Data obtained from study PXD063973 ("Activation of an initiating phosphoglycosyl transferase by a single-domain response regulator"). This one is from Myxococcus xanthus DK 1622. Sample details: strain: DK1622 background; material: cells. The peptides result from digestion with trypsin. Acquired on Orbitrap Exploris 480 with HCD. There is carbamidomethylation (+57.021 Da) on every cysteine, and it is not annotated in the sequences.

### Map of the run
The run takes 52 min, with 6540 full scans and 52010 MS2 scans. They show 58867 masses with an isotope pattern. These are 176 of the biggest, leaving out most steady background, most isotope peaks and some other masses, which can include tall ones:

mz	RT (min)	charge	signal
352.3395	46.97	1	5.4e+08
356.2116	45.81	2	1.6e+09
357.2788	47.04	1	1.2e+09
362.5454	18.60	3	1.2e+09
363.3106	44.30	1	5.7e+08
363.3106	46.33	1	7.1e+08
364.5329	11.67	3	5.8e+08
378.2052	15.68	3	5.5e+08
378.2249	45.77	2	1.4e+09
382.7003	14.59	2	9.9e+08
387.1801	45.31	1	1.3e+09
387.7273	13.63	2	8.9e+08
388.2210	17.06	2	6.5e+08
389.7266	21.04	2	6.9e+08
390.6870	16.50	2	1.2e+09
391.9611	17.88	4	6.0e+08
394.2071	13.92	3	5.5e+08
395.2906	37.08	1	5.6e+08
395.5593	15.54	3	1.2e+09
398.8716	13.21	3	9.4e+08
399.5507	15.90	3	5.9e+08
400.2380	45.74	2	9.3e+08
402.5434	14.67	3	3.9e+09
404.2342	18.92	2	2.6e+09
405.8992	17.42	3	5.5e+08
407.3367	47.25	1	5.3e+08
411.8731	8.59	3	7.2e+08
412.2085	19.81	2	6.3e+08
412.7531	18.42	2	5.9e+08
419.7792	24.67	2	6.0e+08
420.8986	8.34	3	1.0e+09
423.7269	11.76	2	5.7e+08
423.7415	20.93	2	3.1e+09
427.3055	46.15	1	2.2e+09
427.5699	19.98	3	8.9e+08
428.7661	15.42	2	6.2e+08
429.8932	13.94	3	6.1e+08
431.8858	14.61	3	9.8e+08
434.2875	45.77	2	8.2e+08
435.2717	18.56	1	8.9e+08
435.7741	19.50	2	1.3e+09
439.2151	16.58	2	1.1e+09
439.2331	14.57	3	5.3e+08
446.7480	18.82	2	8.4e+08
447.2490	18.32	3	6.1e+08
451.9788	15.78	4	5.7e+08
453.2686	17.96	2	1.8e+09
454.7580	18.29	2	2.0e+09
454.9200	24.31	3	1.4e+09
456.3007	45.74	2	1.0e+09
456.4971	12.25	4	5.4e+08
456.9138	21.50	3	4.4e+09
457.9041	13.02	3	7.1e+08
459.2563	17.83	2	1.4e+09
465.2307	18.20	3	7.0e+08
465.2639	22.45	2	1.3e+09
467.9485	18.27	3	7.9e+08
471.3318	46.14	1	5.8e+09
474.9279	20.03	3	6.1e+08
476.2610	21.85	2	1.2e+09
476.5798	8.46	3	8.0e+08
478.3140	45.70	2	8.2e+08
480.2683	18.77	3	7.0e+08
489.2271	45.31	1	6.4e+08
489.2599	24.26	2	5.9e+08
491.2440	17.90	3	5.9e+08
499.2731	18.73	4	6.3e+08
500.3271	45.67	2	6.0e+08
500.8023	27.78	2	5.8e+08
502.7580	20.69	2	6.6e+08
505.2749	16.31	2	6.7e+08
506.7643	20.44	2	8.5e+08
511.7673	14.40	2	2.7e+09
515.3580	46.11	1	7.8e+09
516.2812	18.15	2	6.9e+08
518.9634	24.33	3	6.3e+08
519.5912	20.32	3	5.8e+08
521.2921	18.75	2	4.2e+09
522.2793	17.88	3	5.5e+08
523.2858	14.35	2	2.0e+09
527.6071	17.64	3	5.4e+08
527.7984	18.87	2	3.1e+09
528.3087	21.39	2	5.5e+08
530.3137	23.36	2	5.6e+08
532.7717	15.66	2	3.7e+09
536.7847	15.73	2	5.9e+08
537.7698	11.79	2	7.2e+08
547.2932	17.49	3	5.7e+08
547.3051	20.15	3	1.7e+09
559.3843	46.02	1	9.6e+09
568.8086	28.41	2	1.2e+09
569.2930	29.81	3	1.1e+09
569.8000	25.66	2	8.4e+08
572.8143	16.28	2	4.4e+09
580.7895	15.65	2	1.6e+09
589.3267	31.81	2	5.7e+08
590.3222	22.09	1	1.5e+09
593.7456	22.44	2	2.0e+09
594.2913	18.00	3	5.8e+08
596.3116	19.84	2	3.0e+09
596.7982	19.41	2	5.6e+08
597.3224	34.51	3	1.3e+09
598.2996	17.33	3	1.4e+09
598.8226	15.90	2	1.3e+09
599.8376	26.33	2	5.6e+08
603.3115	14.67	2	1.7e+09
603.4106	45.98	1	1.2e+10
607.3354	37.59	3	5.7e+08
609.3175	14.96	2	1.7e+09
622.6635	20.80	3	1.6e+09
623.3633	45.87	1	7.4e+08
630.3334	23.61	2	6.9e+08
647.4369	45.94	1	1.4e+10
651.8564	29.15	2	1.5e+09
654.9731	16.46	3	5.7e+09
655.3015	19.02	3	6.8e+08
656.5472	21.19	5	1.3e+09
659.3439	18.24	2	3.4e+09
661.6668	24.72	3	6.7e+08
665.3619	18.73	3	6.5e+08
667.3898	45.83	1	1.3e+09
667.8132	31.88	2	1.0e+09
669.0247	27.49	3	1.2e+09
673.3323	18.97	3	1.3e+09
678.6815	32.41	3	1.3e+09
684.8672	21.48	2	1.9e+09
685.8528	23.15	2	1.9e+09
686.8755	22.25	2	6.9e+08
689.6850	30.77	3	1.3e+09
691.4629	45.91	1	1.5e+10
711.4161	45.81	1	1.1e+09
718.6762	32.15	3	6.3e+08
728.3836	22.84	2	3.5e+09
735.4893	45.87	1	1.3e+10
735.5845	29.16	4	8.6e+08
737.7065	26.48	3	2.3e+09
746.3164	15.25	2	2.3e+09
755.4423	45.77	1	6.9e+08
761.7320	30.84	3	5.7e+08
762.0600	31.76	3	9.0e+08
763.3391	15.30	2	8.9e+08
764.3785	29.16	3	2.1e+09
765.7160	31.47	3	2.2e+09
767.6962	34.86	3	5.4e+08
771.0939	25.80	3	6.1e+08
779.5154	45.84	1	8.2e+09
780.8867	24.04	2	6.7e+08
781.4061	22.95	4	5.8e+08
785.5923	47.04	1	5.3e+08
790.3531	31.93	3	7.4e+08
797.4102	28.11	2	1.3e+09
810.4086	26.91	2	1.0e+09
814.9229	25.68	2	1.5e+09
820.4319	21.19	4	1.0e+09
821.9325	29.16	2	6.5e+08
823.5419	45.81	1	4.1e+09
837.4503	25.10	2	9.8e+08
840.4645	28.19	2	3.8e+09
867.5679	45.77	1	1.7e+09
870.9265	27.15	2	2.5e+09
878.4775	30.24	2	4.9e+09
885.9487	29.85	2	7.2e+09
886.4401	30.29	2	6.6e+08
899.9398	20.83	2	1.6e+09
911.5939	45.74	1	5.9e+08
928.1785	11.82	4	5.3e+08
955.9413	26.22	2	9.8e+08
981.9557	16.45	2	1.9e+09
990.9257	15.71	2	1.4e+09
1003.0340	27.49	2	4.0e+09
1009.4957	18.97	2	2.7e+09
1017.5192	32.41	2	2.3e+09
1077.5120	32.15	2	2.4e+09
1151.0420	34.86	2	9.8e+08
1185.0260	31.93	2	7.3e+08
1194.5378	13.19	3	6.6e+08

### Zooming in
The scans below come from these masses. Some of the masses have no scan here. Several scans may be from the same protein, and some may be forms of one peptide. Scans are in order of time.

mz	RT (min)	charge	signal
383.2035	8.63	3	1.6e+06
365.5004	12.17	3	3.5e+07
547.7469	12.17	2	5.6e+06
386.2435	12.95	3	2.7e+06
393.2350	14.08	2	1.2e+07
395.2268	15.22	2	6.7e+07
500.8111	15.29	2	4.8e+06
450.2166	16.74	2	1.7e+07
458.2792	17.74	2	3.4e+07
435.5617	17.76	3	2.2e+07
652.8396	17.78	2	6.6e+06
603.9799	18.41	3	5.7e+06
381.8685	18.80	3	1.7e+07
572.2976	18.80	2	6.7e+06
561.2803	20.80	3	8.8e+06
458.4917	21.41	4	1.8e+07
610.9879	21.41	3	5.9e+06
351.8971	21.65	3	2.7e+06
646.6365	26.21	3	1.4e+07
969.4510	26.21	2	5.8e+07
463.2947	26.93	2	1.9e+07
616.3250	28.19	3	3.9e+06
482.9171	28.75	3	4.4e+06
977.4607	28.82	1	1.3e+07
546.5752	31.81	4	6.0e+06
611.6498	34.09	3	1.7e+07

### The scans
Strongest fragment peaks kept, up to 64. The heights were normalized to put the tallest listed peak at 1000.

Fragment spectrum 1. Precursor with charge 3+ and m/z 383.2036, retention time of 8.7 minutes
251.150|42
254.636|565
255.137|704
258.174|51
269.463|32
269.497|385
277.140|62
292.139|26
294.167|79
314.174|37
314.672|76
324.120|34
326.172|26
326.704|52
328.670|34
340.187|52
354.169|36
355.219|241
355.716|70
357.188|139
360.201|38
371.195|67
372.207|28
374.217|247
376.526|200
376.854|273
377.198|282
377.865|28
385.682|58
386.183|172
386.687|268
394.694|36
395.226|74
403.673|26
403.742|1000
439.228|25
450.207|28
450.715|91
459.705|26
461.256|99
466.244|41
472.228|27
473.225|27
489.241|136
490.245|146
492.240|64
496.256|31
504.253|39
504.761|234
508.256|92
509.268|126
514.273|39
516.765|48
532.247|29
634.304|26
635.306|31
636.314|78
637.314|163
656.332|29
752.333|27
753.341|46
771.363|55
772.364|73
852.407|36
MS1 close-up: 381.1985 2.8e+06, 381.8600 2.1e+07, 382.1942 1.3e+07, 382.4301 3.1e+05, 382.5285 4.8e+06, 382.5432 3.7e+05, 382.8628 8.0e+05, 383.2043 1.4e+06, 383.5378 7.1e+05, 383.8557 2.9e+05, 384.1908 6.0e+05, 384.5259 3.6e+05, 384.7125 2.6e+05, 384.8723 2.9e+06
Possible identities:
- EPDPGHALRR	99%
Protein: Indole-3-glycerol phosphate synthase (trpC, Q1CZH5)
Peak identities: {"403.74": "y7++", "269.50": "y7+++", "377.20": "parent-H2O+++", "355.22": "y6++", "461.26": "y8++", "395.23": "y7-NH3++", "326.70": "y5++", "258.17": "y4++", "324.12": "b3-H2O", "292.14": "int. PGH"}

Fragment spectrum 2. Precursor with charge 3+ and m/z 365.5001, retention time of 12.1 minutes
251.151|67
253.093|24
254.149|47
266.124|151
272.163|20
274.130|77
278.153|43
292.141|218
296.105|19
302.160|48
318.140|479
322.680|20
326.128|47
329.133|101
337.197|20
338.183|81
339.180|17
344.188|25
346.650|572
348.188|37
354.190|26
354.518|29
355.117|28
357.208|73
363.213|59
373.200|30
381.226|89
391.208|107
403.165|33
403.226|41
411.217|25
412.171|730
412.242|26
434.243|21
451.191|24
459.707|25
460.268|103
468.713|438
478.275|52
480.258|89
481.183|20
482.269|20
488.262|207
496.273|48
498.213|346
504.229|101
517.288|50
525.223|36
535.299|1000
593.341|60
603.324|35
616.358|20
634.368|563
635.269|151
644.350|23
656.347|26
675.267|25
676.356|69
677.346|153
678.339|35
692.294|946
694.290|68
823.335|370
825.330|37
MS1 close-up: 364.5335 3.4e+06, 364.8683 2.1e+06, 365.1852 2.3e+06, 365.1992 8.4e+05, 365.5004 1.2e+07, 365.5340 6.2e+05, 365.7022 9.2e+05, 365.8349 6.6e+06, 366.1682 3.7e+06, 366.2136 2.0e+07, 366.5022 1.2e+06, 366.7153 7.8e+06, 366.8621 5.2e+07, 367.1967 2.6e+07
Possible identities:
- SALMGHCYR	99%
Protein: RNA polymerase sigma-70 factor, ECF subfamily (MXAN_6058, Q1CZI0)
Peak identities: {"692.29": "y5", "412.17": "y6++", "346.65": "y5++", "318.14": "y4++", "468.71": "y7++", "823.34": "y6", "498.21": "y3", "635.27": "y4", "504.23": "y8++", "338.18": "y2", "326.13": "int. MGH", "254.15": "b3-H2O", "355.12": "int. GHC", "675.27": "y5-NH3", "481.18": "y3-NH3", "272.16": "b3"}

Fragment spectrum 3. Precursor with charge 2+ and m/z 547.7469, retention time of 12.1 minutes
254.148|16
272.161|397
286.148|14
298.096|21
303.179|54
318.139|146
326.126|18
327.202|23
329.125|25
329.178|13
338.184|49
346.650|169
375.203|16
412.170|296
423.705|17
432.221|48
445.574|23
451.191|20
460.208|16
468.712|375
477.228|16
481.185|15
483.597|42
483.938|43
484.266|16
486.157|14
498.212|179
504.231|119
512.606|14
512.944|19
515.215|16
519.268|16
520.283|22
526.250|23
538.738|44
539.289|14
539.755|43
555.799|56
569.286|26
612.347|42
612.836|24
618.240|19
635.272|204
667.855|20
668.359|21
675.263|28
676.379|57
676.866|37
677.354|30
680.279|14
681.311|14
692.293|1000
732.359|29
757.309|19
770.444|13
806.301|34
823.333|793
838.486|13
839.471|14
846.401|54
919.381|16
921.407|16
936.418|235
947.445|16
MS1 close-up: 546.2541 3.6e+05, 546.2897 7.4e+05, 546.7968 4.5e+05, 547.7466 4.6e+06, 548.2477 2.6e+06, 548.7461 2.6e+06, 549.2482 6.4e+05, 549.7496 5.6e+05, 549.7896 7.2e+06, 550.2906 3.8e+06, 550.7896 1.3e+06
The same neutral mass as scan 2, at another charge and at about the same time. Shared peaks include scan 2's y4, y4++, y5, y5++, y6, y6++, y7++ and y8++.
Possible identities:
- SALMGHCYR	99%
Protein: RNA polymerase sigma-70 factor, ECF subfamily (MXAN_6058, Q1CZI0)
Peak identities: {"692.29": "y5", "823.33": "y6", "272.16": "b3", "468.71": "y7++", "412.17": "y6++", "936.42": "y7", "635.27": "y4", "498.21": "y3", "346.65": "y5++", "318.14": "y4++", "504.23": "y8++", "338.18": "y2", "538.74": "parent-H2O++", "806.30": "y6-NH3", "675.26": "y5-NH3", "298.10": "int. HC", "757.31": "b7", "618.24": "y4-NH3", "326.13": "int. MGH", "254.15": "b3-H2O", "481.19": "y3-NH3", "486.16": "int. MGHC"}

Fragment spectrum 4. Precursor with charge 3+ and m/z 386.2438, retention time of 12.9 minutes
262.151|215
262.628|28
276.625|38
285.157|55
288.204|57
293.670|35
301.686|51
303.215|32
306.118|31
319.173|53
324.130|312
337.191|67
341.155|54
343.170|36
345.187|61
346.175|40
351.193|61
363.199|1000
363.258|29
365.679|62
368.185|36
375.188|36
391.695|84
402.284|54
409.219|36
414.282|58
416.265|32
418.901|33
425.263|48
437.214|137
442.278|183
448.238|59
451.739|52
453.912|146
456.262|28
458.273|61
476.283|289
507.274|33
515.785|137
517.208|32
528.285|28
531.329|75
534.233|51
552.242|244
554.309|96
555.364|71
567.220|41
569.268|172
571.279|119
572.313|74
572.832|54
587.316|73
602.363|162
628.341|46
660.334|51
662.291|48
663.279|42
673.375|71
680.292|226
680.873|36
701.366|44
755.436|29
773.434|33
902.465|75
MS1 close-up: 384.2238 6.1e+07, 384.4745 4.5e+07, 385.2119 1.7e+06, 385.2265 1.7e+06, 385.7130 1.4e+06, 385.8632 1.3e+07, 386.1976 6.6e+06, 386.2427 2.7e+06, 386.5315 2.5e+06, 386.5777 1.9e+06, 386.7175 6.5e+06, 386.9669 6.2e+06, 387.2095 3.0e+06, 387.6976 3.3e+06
Possible identities:
- RVSVIAEVKR	90%
Protein: Indole-3-glycerol phosphate synthase (trpC, Q1CZH5)
Peak identities: {"442.28": "b4", "602.36": "y5", "531.33": "y4", "555.36": "b5", "414.28": "a4", "402.28": "y3", "301.69": "y5++", "303.22": "y2", "755.44": "b7"}
Likely co-fragmented peptide: GHEIDQLTSR [z=3] - y2 262.15, b3 324.13, y3 363.20, b4 437.21, y4 476.28, b5 552.24

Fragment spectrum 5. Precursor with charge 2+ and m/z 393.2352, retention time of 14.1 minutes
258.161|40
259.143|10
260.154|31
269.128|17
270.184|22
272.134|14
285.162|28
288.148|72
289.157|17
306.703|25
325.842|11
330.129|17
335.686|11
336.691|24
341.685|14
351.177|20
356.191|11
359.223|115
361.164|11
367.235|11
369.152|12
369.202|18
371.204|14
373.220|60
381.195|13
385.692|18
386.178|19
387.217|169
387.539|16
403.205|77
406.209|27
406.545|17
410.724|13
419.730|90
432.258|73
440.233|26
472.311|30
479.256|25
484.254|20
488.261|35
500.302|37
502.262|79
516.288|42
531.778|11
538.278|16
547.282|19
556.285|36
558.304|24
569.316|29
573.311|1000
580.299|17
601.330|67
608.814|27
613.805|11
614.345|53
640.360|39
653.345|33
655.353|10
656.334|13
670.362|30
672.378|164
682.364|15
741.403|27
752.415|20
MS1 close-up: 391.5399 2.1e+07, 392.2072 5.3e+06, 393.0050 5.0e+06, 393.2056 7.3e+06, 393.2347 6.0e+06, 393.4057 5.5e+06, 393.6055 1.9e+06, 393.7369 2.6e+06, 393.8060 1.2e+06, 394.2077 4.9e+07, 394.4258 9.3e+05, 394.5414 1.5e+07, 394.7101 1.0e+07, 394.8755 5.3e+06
Possible identities:
- LVGINNR	99%
Protein: Indole-3-glycerol phosphate synthase (trpC, Q1CZH5)
Peak identities: {"573.31": "y5", "672.38": "y6", "403.21": "y3", "516.29": "y4", "556.29": "y5-NH3", "336.69": "y6++", "270.18": "b3", "386.18": "y3-NH3", "272.13": "y2-NH3", "655.35": "y6-NH3"}
Likely co-fragmented peptide: VDDVVNVAGHR [z=3] - b3 330.13, y3 369.20, y4 440.23, y6 653.35, y7 752.42

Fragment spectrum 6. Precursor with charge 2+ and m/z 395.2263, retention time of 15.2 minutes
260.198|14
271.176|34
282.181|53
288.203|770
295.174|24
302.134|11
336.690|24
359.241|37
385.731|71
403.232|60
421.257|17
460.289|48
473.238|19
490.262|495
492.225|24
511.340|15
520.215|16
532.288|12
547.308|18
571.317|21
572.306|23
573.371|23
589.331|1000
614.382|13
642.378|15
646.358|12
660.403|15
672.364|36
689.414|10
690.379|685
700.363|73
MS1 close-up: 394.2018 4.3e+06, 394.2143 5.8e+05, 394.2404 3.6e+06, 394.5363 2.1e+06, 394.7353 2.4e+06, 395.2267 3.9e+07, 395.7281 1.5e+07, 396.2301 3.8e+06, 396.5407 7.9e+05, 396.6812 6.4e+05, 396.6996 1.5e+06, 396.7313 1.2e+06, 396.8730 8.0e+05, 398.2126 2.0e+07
Possible identities:
- VTVSDLR	99%
Protein: RNA polymerase sigma-70 factor, ECF subfamily (MXAN_6058, Q1CZI0)
Peak identities: {"589.33": "y5", "288.20": "y2", "690.38": "y6", "490.26": "y4", "403.23": "y3", "282.18": "b3-H2O", "672.36": "y6-H2O", "271.18": "y2-NH3", "336.69": "y6-H2O++", "572.31": "y5-NH3", "571.32": "y5-H2O", "473.24": "y4-NH3", "302.13": "int. VSD"}

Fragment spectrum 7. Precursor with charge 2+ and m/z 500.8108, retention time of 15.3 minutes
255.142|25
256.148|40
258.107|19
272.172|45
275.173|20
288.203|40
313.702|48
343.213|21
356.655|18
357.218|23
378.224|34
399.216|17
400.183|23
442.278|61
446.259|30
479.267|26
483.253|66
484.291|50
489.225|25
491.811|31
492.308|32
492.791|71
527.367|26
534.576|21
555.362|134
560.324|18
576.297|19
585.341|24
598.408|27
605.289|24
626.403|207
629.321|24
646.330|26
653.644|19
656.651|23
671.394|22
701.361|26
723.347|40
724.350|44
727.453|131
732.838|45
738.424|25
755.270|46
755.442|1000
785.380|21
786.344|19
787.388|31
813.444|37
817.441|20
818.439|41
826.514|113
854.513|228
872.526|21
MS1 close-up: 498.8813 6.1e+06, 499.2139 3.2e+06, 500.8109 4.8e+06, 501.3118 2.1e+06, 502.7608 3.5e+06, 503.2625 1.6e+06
Relative to scan 4, the neutral mass is about 156.10 Da lighter. Shared peaks include that scan's b4, b5 and b7. Shifted by that mass: scan 4's y5 to 446.26 (y4 here).
Possible identities:
- RVSVIAEVK	99%
Protein: Indole-3-glycerol phosphate synthase (trpC, Q1CZH5)
Peak identities: {"755.44": "b7", "854.51": "b8", "626.40": "b6", "555.36": "b5", "826.51": "y8-H2O", "442.28": "b4", "313.70": "b6++", "378.22": "b7++", "491.81": "parent-H2O++", "446.26": "y4", "598.41": "a6", "527.37": "a5", "738.42": "b7-NH3", "357.22": "y3-H2O", "343.21": "b3"}

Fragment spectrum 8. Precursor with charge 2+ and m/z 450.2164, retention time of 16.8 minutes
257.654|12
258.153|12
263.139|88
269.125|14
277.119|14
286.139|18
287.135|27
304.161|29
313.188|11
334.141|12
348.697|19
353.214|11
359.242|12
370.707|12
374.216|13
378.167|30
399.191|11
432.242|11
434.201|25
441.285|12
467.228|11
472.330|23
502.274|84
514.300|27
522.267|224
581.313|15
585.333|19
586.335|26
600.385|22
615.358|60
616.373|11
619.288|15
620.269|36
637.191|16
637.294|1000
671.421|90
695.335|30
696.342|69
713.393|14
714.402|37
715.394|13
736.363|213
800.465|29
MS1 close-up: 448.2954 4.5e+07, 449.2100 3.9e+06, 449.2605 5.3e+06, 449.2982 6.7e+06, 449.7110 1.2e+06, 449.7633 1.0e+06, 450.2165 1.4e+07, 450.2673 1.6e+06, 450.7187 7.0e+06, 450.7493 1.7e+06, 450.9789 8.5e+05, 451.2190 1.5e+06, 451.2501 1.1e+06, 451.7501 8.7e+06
Possible identities:
- YVDAFER	99%
Protein: RNA polymerase sigma-70 factor, ECF subfamily (MXAN_6058, Q1CZI0)
Peak identities: {"637.29": "y5", "522.27": "y4", "736.36": "y6", "263.14": "b2", "620.27": "y5-NH3", "378.17": "b3", "304.16": "y2", "287.14": "y2-NH3", "434.20": "y3-NH3", "286.14": "int. VDA", "619.29": "y5-H2O", "277.12": "int. FE", "334.14": "int. DAF"}
Likely co-fragmented peptide: ALQAPLER [z=2] - b3 313.19, y4 514.30, y5 585.33, y6 713.39

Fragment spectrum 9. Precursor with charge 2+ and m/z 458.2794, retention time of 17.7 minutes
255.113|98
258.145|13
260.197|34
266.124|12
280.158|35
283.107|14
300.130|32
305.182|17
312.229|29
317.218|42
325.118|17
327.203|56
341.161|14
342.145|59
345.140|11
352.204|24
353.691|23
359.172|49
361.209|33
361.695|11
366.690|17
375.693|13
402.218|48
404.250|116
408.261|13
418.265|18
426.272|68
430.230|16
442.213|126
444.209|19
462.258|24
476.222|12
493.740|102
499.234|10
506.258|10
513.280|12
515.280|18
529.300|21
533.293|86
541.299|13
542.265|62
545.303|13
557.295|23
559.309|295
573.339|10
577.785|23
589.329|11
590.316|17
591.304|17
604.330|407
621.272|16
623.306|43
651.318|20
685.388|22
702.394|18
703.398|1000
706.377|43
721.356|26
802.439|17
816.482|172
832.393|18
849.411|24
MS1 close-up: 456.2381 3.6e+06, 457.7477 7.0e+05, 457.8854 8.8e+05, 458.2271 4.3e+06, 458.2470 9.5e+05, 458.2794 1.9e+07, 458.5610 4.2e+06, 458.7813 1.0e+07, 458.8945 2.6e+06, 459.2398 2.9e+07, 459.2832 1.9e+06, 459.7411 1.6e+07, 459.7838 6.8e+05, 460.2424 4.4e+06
Possible identities:
- VLVAESGLK	99%
Protein: Indole-3-glycerol phosphate synthase (trpC, Q1CZH5)
Peak identities: {"703.40": "y7", "604.33": "y6", "816.48": "y8", "404.25": "y4", "533.29": "y5", "317.22": "y3", "260.20": "y2", "312.23": "b3", "352.20": "y7++", "685.39": "y7-H2O", "515.28": "y5-H2O", "258.15": "y5-H2O++", "345.14": "int. AESG"}
Likely co-fragmented peptide: AFAPHQMGDLTGK [z=3] - y3 305.18, y4 418.27, y6 590.32, y7 721.36, y8 849.41

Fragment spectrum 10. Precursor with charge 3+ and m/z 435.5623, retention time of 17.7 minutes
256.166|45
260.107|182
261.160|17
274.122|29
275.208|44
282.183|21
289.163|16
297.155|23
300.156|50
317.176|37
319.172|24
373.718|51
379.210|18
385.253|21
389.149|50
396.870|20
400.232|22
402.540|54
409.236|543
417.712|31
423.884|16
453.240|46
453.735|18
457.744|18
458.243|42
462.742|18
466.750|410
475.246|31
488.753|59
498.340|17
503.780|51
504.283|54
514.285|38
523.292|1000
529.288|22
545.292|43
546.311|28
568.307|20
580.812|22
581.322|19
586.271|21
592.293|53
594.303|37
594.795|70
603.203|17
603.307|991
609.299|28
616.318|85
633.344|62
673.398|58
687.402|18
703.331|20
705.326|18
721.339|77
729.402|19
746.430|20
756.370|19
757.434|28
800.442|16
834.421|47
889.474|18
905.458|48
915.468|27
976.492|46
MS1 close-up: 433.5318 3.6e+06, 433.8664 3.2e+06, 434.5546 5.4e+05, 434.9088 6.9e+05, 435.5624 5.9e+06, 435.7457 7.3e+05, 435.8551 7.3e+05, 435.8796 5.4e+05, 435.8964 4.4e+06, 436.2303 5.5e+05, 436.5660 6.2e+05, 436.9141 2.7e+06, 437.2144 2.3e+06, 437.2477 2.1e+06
Possible identities:
- VCLDALSASGRR	99%
Protein: RNA polymerase sigma-70 factor, ECF subfamily (MXAN_6058, Q1CZI0)
Peak identities: {"523.29": "y10++", "603.31": "y11++", "409.24": "y8++", "466.75": "y9++", "260.11": "b2", "616.32": "y6-NH3", "594.80": "y11-NH3++", "633.34": "y6", "402.54": "y11+++", "373.72": "y7++", "389.15": "int. CLD", "300.16": "int. LDA", "458.24": "y4-NH3", "514.29": "y10-H2O++", "317.18": "y6++", "594.30": "y11-H2O++", "274.12": "int. CL", "546.31": "y5", "915.47": "y9-NH3", "529.29": "y5-NH3", "400.23": "y8-H2O++", "746.43": "y7", "729.40": "y7-NH3", "457.74": "y9-H2O++", "800.44": "y8-NH3"}

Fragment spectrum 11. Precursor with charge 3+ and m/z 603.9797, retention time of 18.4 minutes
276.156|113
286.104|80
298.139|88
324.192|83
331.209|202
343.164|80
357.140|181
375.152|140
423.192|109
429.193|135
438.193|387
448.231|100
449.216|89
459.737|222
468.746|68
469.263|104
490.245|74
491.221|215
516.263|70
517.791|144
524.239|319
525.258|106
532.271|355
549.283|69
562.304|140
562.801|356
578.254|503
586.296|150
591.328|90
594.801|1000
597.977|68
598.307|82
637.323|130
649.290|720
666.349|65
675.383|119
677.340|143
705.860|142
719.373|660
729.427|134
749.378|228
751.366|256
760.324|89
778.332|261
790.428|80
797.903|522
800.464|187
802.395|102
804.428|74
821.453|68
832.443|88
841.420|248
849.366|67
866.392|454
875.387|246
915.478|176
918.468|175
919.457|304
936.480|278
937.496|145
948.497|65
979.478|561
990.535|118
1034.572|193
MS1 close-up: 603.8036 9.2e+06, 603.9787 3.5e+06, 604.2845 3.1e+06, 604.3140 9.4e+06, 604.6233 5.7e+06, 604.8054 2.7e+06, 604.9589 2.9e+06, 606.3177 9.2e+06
Possible identities:
- KSPSGGDFPHADVVAVAR	99%
Protein: Indole-3-glycerol phosphate synthase (trpC, Q1CZH5)
Peak identities: {"797.90": "y16++", "532.27": "y16+++", "841.42": "y17++", "749.38": "y15++", "1034.57": "y10", "800.46": "y8", "517.79": "y10++", "705.86": "y14++", "729.43": "y7", "469.26": "y9++", "591.33": "y11++", "598.31": "parent-NH3+++", "597.98": "parent-H2O+++"}
Likely co-fragmented peptide: QVLDNLTM(+15.99)EK [z=2] - y2 276.16, y3 423.19, y4 524.24, y5 637.32, y6 751.37, y7 866.39, y8 979.48

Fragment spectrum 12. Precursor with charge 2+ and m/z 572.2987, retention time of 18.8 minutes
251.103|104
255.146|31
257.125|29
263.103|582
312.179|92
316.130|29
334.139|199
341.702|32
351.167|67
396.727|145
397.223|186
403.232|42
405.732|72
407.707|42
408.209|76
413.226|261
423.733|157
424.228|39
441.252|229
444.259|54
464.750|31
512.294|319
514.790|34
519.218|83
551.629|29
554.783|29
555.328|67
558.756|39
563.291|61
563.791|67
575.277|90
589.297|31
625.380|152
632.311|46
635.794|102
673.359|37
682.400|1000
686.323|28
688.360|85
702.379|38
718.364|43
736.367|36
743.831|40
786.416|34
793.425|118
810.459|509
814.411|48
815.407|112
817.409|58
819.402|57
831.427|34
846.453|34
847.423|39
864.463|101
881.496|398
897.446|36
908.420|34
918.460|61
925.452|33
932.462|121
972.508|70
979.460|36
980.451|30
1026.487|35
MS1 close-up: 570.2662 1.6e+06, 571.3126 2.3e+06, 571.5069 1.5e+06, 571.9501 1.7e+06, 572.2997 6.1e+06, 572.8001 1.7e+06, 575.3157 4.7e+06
Possible identities:
- DFAQGLVTHR	99%
Protein: Indole-3-glycerol phosphate synthase (trpC, Q1CZH5)
Peak identities: {"682.40": "y6", "263.10": "b2", "810.46": "y7", "881.50": "y8", "512.29": "y4", "413.23": "y3", "441.25": "y8++", "334.14": "b3", "397.22": "y7-NH3++", "625.38": "y5", "396.73": "y7-H2O++", "793.43": "y7-NH3", "864.46": "y8-NH3", "312.18": "y2", "519.22": "b5", "405.73": "y7++", "563.79": "parent-NH3++", "563.29": "parent-H2O++", "814.41": "b8-H2O", "632.31": "b6", "514.79": "y9++", "341.70": "y6++", "316.13": "b3-H2O", "257.13": "int. AQG"}

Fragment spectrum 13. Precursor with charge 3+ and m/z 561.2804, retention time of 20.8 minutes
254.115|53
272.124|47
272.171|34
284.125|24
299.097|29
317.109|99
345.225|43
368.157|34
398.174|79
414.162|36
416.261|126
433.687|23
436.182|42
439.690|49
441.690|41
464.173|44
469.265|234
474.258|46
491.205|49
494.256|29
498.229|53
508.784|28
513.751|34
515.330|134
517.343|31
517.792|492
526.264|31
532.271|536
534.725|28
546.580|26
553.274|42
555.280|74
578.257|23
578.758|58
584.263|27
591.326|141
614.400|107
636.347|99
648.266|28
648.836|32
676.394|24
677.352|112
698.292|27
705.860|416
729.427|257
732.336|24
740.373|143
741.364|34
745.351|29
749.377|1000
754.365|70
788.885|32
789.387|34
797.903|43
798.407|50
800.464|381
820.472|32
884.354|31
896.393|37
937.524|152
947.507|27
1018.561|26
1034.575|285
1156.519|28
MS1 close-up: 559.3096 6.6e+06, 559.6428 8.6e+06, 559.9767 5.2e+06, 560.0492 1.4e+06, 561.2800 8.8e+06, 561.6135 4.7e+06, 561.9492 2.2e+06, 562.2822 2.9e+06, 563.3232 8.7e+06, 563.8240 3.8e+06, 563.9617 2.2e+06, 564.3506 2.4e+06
Against scan 11, the neutral mass is about 128.10 Da lighter. Recurring here: that scan's y9++, y10, y10++, y11++, y14++, y15++, y16++ and y16+++.
Possible identities:
- SPSGGDFPHADVVAVAR	99%
Protein: Indole-3-glycerol phosphate synthase (trpC, Q1CZH5)
Peak identities: {"749.38": "y15++", "532.27": "y16+++", "517.79": "y10++", "705.86": "y14++", "800.46": "y8", "1034.58": "y10", "729.43": "y7", "469.27": "y9++", "937.52": "y9", "740.37": "y15-H2O++", "591.33": "y11++", "515.33": "y5", "416.26": "y4", "677.35": "y13++", "614.40": "y6", "317.11": "int. SGGD", "555.28": "parent-H2O+++", "754.37": "b16++", "254.12": "b3-H2O", "798.41": "y16++ M+1", "272.12": "b3", "797.90": "y16++", "345.23": "y3", "441.69": "b9++", "414.16": "int. PSGGD", "368.16": "b5-H2O", "789.39": "y16-NH3++", "648.84": "y12++", "745.35": "b16-H2O++", "508.78": "y10-H2O++", "648.27": "b7", "534.73": "b11++", "584.26": "b12++"}

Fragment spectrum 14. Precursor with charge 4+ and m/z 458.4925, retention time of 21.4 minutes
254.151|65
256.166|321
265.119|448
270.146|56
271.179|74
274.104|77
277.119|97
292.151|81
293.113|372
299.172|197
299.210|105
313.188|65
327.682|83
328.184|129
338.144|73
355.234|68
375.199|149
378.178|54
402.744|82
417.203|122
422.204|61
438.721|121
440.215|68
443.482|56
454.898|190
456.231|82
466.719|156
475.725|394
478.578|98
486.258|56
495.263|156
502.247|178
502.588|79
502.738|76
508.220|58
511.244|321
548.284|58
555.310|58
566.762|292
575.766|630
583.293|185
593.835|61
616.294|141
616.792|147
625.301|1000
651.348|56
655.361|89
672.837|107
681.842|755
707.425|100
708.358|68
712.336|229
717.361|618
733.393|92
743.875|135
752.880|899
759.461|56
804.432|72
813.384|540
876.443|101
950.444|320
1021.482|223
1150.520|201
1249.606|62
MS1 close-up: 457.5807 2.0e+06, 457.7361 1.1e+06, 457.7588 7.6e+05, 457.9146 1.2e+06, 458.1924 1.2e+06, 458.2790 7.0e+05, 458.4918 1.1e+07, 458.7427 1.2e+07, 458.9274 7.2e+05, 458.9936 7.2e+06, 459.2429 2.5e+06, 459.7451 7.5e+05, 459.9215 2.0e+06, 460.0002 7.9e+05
Possible identities:
- AVGVAALVEAHTEAHAER	99%
Protein: Indole-3-glycerol phosphate synthase (trpC, Q1CZH5)
Peak identities: {"625.30": "y11++", "752.88": "y14++", "681.84": "y12++", "575.77": "y10++", "717.36": "y13++", "813.38": "y7", "475.73": "y8++", "256.17": "int. VGV", "511.24": "y9++", "950.44": "y8", "566.76": "y10-H2O++", "712.34": "y6", "1021.48": "y9", "1150.52": "y10", "299.17": "int. GVAA", "454.90": "y12+++", "583.29": "y5", "466.72": "y8-H2O++", "375.20": "y3", "616.79": "y11-NH3++", "616.29": "y11-H2O++", "743.88": "y14-H2O++", "417.20": "y11+++", "672.84": "y12-H2O++", "478.58": "y13+++", "292.15": "y5++", "338.14": "int. EAH", "708.36": "y13-H2O++", "355.23": "int. VAAL", "486.26": "b15+++", "651.35": "b14-H2O++"}

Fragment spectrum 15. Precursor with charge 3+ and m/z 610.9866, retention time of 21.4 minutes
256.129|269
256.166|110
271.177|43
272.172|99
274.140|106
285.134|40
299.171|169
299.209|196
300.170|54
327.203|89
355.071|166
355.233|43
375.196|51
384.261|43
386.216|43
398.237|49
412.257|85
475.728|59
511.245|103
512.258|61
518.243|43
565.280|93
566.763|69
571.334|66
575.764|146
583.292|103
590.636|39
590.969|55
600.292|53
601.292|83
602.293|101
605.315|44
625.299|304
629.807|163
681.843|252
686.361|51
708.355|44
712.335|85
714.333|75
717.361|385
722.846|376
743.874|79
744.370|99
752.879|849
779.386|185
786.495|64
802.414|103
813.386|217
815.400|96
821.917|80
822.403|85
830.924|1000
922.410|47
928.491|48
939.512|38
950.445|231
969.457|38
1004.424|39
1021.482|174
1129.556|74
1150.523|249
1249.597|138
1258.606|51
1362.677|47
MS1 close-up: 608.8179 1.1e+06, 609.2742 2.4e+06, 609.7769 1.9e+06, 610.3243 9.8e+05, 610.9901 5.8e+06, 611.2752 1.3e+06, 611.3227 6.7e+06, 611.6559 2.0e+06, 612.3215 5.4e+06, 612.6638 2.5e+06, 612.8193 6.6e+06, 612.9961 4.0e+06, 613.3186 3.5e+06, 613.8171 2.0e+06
Same neutral mass as scan 14, at another charge and at about the same time. Shared peaks include that scan's y9, y9++, y10, y10++, y11++, y12++, y13++ and y14++.
Possible identities:
- AVGVAALVEAHTEAHAER	99%
Protein: Indole-3-glycerol phosphate synthase (trpC, Q1CZH5)
Peak identities: {"830.92": "y16++", "752.88": "y14++", "717.36": "y13++", "625.30": "y11++", "681.84": "y12++", "1150.52": "y10", "950.45": "y8", "813.39": "y7", "299.21": "a4", "1021.48": "y9", "299.17": "int. GVAA", "575.76": "y10++", "1249.60": "y11", "256.17": "int. VGV", "511.25": "y9++", "802.41": "y15++", "583.29": "y5", "744.37": "y14-NH3++", "565.28": "y5-H2O", "327.20": "b4", "822.40": "y16-NH3++", "712.34": "y6", "821.92": "y16-H2O++", "743.87": "y14-H2O++", "566.76": "y10-H2O++", "512.26": "y4", "475.73": "y8++", "375.20": "y3", "398.24": "b5", "1362.68": "y12", "708.36": "y13-H2O++", "605.32": "parent-NH3+++", "355.23": "int. VAAL"}
Likely co-fragmented peptide: SSVIWENSLEDGKNPR [z=3] - y2 272.17, b3 274.14, y3 386.22, y5 571.33, y6 686.36, y7 815.40, y8 928.49, y10 1129.56, y11 1258.61

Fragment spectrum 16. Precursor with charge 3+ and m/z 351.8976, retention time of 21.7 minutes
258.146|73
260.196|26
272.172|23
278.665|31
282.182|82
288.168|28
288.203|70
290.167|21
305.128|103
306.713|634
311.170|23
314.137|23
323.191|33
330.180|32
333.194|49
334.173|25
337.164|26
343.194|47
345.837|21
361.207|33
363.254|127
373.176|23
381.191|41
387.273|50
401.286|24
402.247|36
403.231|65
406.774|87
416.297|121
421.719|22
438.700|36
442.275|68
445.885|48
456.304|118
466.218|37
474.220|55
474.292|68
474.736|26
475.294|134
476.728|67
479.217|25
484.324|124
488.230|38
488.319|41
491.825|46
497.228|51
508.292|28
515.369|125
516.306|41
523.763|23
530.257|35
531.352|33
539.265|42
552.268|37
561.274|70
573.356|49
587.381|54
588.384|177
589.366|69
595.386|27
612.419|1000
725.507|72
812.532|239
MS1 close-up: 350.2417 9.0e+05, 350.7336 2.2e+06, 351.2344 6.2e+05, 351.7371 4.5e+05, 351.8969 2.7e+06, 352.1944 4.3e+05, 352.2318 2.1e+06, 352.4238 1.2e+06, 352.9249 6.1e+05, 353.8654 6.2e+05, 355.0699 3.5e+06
Possible identities:
- AAVSLPVLRK	99%
Protein: Indole-3-glycerol phosphate synthase (trpC, Q1CZH5)
Peak identities: {"612.42": "y5", "306.71": "y5++", "812.53": "y7", "363.25": "y6++", "515.37": "y4", "416.30": "y3", "456.30": "y8++", "406.77": "y7++", "258.15": "int. AVS", "725.51": "y6", "491.83": "y9++", "595.39": "y5-NH3", "311.17": "b4-H2O"}

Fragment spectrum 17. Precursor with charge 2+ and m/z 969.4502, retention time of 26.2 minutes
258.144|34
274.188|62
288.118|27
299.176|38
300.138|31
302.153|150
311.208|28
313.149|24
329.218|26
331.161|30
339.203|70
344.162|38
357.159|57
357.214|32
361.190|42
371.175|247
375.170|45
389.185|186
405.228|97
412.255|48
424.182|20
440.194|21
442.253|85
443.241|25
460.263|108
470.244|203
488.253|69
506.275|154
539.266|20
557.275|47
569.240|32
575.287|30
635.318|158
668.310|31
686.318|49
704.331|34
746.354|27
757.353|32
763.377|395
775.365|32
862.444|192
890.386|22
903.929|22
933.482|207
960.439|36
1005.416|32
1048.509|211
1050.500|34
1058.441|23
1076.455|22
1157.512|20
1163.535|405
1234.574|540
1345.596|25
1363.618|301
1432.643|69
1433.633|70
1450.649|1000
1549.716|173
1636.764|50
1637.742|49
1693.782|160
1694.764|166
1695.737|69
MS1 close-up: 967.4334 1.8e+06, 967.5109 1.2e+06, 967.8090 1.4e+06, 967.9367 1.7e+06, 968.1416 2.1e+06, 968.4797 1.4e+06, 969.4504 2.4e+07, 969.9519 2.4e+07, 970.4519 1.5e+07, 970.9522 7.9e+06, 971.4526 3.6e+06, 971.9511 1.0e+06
Possible identities:
- MLGSVSEADDAVQETMVR	99%
Protein: RNA polymerase sigma-70 factor, ECF subfamily (MXAN_6058, Q1CZI0)
Peak identities: {"1450.65": "y13", "1234.57": "y11", "1163.54": "y10", "763.38": "y6", "1363.62": "y12", "371.18": "b4-H2O", "1048.51": "y9", "933.48": "y8", "470.24": "b5-H2O", "862.44": "y7", "389.19": "b4", "1549.72": "y14", "1693.78": "y16", "635.32": "y5", "506.28": "y4", "302.15": "b3", "405.23": "y3", "1433.63": "y13-NH3", "488.25": "b5", "274.19": "y2", "686.32": "b7-H2O", "557.28": "b6-H2O", "361.19": "a4", "960.44": "parent-H2O++", "258.14": "int. LGS", "704.33": "b7", "1005.42": "b10", "757.35": "b8-H2O", "357.21": "int. LGSV", "775.37": "b8", "575.29": "b6", "331.16": "int. GSVS", "746.35": "y6-NH3", "288.12": "int. SEA", "1345.60": "y12-H2O", "1058.44": "b11-H2O", "890.39": "b9", "1076.46": "b11", "903.93": "y17++", "1157.51": "b12-H2O"}

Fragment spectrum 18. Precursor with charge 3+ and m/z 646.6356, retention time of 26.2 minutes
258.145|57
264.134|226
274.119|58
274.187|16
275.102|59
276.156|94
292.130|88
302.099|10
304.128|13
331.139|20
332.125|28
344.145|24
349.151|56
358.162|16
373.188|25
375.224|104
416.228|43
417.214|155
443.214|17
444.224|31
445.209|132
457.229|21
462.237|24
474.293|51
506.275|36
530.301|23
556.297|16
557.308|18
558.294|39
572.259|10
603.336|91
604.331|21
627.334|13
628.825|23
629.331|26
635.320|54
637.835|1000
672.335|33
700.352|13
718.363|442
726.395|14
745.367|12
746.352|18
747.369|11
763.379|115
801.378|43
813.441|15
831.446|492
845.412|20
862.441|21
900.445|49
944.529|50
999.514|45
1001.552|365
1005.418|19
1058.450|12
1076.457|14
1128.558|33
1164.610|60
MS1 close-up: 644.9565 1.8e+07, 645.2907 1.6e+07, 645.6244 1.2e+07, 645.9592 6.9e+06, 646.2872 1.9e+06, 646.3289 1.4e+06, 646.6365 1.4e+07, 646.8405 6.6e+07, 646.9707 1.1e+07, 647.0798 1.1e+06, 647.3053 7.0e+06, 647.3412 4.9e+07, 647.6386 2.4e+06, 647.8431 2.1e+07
Same neutral mass as scan 17, at another charge and at about the same time. Shared peaks include that scan's b10, b11, y2, y4, y5, y6 and y7.
Possible identities:
- MLGSVSEADDAVQETMVR	90%
Protein: RNA polymerase sigma-70 factor, ECF subfamily (MXAN_6058, Q1CZI0)
Peak identities: {"763.38": "y6", "635.32": "y5", "506.28": "y4", "373.19": "y6-H2O++", "862.44": "y7", "845.41": "y7-NH3", "1005.42": "b10", "746.35": "y6-NH3", "274.19": "y2", "1076.46": "b11", "745.37": "y6-H2O", "1058.45": "b11-H2O"}
Likely co-fragmented peptide: QYGLIDEVVEK [z=2] - y2 276.16, b2 292.13, b3 349.15, y3 375.22, b4 462.24, y4 474.29, y5 603.34, y6 718.36, y7 831.45, y8 944.53, y9 1001.55, y10 1164.61

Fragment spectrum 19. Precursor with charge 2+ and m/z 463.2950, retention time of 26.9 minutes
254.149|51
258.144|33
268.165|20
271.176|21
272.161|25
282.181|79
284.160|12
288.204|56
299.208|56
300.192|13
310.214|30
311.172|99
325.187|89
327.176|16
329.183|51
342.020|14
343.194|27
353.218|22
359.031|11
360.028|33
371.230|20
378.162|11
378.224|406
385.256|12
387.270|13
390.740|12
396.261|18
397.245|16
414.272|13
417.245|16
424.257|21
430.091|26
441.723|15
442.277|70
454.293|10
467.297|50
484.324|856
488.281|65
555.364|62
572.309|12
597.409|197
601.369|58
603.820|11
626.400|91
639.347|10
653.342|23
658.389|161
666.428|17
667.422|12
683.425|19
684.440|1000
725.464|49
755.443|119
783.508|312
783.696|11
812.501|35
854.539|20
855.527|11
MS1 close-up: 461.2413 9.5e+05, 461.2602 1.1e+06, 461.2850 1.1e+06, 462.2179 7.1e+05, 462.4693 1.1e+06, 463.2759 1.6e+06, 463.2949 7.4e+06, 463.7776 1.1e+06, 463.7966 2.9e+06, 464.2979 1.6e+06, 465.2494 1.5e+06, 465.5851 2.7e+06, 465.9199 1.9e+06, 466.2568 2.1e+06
Relative to scan 16, this peptide measures about 128.10 Da lighter. Shifted by that mass, divided by the ion's charge: scan 16's y3 to 288.20 (y2 here), y4 to 387.27 (y3 here), y5 to 484.32 (y4 here), y6 to 597.41 (y5 here), y6++ to 299.21 (y5++ here).
Possible identities:
- AAVSLPVLR	99%
Protein: Indole-3-glycerol phosphate synthase (trpC, Q1CZH5)
Peak identities: {"684.44": "y6", "484.32": "y4", "783.51": "y7", "597.41": "y5", "311.17": "b4-H2O", "282.18": "int. VSL-H2O", "299.21": "y5++", "288.20": "y2", "329.18": "b4", "467.30": "y4-NH3", "258.14": "int. AVS", "310.21": "int. LPV", "271.18": "y2-NH3", "424.26": "b5-H2O", "371.23": "int. AVSL", "854.54": "y8", "666.43": "y6-H2O", "397.25": "int. VSLP", "300.19": "int. VSL", "387.27": "y3", "454.29": "parent-H2O++"}

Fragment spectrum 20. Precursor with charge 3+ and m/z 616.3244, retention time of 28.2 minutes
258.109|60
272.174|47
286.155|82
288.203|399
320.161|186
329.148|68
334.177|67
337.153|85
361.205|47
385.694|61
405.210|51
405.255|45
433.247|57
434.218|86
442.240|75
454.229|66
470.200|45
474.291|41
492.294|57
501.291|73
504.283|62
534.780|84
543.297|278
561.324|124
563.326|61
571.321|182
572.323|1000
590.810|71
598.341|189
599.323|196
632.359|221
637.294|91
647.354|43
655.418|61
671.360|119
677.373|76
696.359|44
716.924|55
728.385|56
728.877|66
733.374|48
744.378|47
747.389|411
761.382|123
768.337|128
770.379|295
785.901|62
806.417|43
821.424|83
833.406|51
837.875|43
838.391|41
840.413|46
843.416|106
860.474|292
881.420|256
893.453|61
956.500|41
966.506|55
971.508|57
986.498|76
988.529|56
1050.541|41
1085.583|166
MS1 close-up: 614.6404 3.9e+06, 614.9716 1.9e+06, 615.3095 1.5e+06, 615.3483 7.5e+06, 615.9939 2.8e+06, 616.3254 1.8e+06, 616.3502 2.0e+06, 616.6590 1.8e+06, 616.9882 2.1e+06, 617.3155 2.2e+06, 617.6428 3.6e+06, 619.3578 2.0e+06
Possible identities: none found
A peptide near this m/z would explain some peaks: AAIRDENPVLMFEGER [z=3] - y5 637.29, y6 768.34, b7 770.38, y7 881.42, b9 966.51

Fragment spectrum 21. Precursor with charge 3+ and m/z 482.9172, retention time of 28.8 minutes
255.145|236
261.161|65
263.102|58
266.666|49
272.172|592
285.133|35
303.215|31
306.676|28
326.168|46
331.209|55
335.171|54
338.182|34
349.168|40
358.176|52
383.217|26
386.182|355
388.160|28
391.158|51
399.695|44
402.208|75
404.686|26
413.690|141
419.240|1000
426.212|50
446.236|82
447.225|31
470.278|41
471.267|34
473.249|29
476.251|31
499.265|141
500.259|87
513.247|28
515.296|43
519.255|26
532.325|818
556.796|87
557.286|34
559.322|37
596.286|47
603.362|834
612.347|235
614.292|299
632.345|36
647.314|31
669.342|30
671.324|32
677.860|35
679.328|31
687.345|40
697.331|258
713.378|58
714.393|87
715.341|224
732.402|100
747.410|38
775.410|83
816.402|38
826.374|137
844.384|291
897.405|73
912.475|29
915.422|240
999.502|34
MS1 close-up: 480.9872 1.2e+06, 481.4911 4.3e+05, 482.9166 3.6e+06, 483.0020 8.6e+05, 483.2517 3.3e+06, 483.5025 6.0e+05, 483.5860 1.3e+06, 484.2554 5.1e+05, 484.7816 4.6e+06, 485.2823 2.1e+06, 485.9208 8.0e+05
Possible identities:
- THFLDTEALFPR	99%
Protein: RNA polymerase sigma-70 factor, ECF subfamily (MXAN_6058, Q1CZI0)
Peak identities: {"419.24": "y3", "603.36": "y5", "532.33": "y4", "272.17": "y2", "386.18": "b3", "614.29": "b5", "844.38": "b7", "697.33": "b6-H2O", "915.42": "b8", "255.15": "y2-NH3", "715.34": "b6", "499.27": "b4", "413.69": "b7-H2O++", "826.37": "b7-H2O", "732.40": "y6", "714.39": "y6-H2O", "897.41": "b8-H2O", "261.16": "int. FL", "358.18": "b6++", "266.67": "y4++", "596.29": "b5-H2O", "515.30": "y4-NH3", "349.17": "b6-H2O++", "687.35": "a6", "285.13": "int. HF", "513.25": "int. HFLD"}

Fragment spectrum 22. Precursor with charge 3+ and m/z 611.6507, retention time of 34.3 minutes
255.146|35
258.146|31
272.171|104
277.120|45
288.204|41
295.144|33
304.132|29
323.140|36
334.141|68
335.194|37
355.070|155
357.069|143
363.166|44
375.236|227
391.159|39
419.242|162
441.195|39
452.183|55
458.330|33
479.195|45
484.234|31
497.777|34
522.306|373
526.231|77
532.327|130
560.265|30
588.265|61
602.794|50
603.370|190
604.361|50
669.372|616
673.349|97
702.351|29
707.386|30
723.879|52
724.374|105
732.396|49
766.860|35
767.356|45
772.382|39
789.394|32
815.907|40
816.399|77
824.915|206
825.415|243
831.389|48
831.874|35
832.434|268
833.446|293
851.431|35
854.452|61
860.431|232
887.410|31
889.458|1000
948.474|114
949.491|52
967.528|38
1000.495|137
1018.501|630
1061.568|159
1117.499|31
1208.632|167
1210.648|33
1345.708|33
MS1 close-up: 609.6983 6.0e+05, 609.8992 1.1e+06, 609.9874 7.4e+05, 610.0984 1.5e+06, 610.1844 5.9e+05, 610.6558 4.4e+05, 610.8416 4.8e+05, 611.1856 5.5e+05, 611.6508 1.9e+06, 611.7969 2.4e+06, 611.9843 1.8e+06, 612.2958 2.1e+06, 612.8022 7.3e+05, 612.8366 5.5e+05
Relative to scan 21, the neutral mass is about 386.20 Da heavier. Recurring here: that scan's y2, y3, y4, y5 and y6. Shifted by that mass: that scan's b3 to 772.38 (b7 here), b5 to 1000.50 (b9 here).
Possible identities:
- IAAMTHFLDTEALFPR	99%
Protein: RNA polymerase sigma-70 factor, ECF subfamily (MXAN_6058, Q1CZI0)
Peak identities: {"833.45": "y7", "825.42": "y14++ M+1", "860.43": "y15++", "824.92": "y14++", "603.37": "y5", "1208.63": "y10", "419.24": "y3", "1061.57": "y9", "1000.50": "b9", "532.33": "y4", "948.47": "y8", "272.17": "y2", "673.35": "y11++", "816.40": "y14-NH3++", "723.88": "y12++", "732.40": "y6", "815.91": "y14-H2O++", "772.38": "b7", "441.20": "int. AMTH", "255.15": "y2-NH3", "851.43": "y15-H2O++", "1345.71": "y11", "789.39": "y13++", "304.13": "int. AMT"}

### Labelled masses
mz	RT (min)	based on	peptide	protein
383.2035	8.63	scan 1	EPDPGHALRR	trpC
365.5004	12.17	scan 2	SALMGHCYR	RNA polymerase sigma-70 factor, ECF subfamily (Q1CZI0)
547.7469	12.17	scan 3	SALMGHCYR	RNA polymerase sigma-70 factor, ECF subfamily (Q1CZI0)
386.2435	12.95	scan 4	RVSVIAEVKR	trpC
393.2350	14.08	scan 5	LVGINNR	trpC
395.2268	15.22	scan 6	VTVSDLR	RNA polymerase sigma-70 factor, ECF subfamily (Q1CZI0)
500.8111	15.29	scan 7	RVSVIAEVK	trpC
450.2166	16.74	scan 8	YVDAFER	RNA polymerase sigma-70 factor, ECF subfamily (Q1CZI0)
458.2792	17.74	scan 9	VLVAESGLK	trpC
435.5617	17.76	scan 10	VCLDALSASGRR	RNA polymerase sigma-70 factor, ECF subfamily (Q1CZI0)
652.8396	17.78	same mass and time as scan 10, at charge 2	VCLDALSASGRR	RNA polymerase sigma-70 factor, ECF subfamily (Q1CZI0)
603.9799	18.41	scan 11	KSPSGGDFPHADVVAVAR	trpC
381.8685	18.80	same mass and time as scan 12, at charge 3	DFAQGLVTHR	trpC
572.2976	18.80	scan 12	DFAQGLVTHR	trpC
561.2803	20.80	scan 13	SPSGGDFPHADVVAVAR	trpC
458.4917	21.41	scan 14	AVGVAALVEAHTEAHAER	trpC
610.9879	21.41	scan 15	AVGVAALVEAHTEAHAER	trpC
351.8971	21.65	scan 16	AAVSLPVLRK	trpC
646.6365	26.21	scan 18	MLGSVSEADDAVQETMVR	RNA polymerase sigma-70 factor, ECF subfamily (Q1CZI0)
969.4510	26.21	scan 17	MLGSVSEADDAVQETMVR	RNA polymerase sigma-70 factor, ECF subfamily (Q1CZI0)
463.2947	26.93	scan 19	AAVSLPVLR	trpC
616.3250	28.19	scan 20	no label	-
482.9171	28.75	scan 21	THFLDTEALFPR	RNA polymerase sigma-70 factor, ECF subfamily (Q1CZI0)
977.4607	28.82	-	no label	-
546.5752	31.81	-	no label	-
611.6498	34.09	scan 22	IAAMTHFLDTEALFPR	RNA polymerase sigma-70 factor, ECF subfamily (Q1CZI0)

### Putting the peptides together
- Scans 1, 4, 5, 7, 9, 11, 12, 13, 14, 15, 16 and 19: 11 peptides of Indole-3-glycerol phosphate synthase (trpC, Q1CZH5). These scans cover residues 34-43, 47-74, 105-114, 155-172, 180-186, 211-219 and 244-253 of its 262 residues.
- Scans 2, 3, 6, 8, 10, 17, 18, 21 and 22: 7 peptides of RNA polymerase sigma-70 factor, ECF subfamily (MXAN_6058, Q1CZI0). These scans cover residues 20-46, 71-82, 184-190, 211-217 and 302-317 of its 326 residues.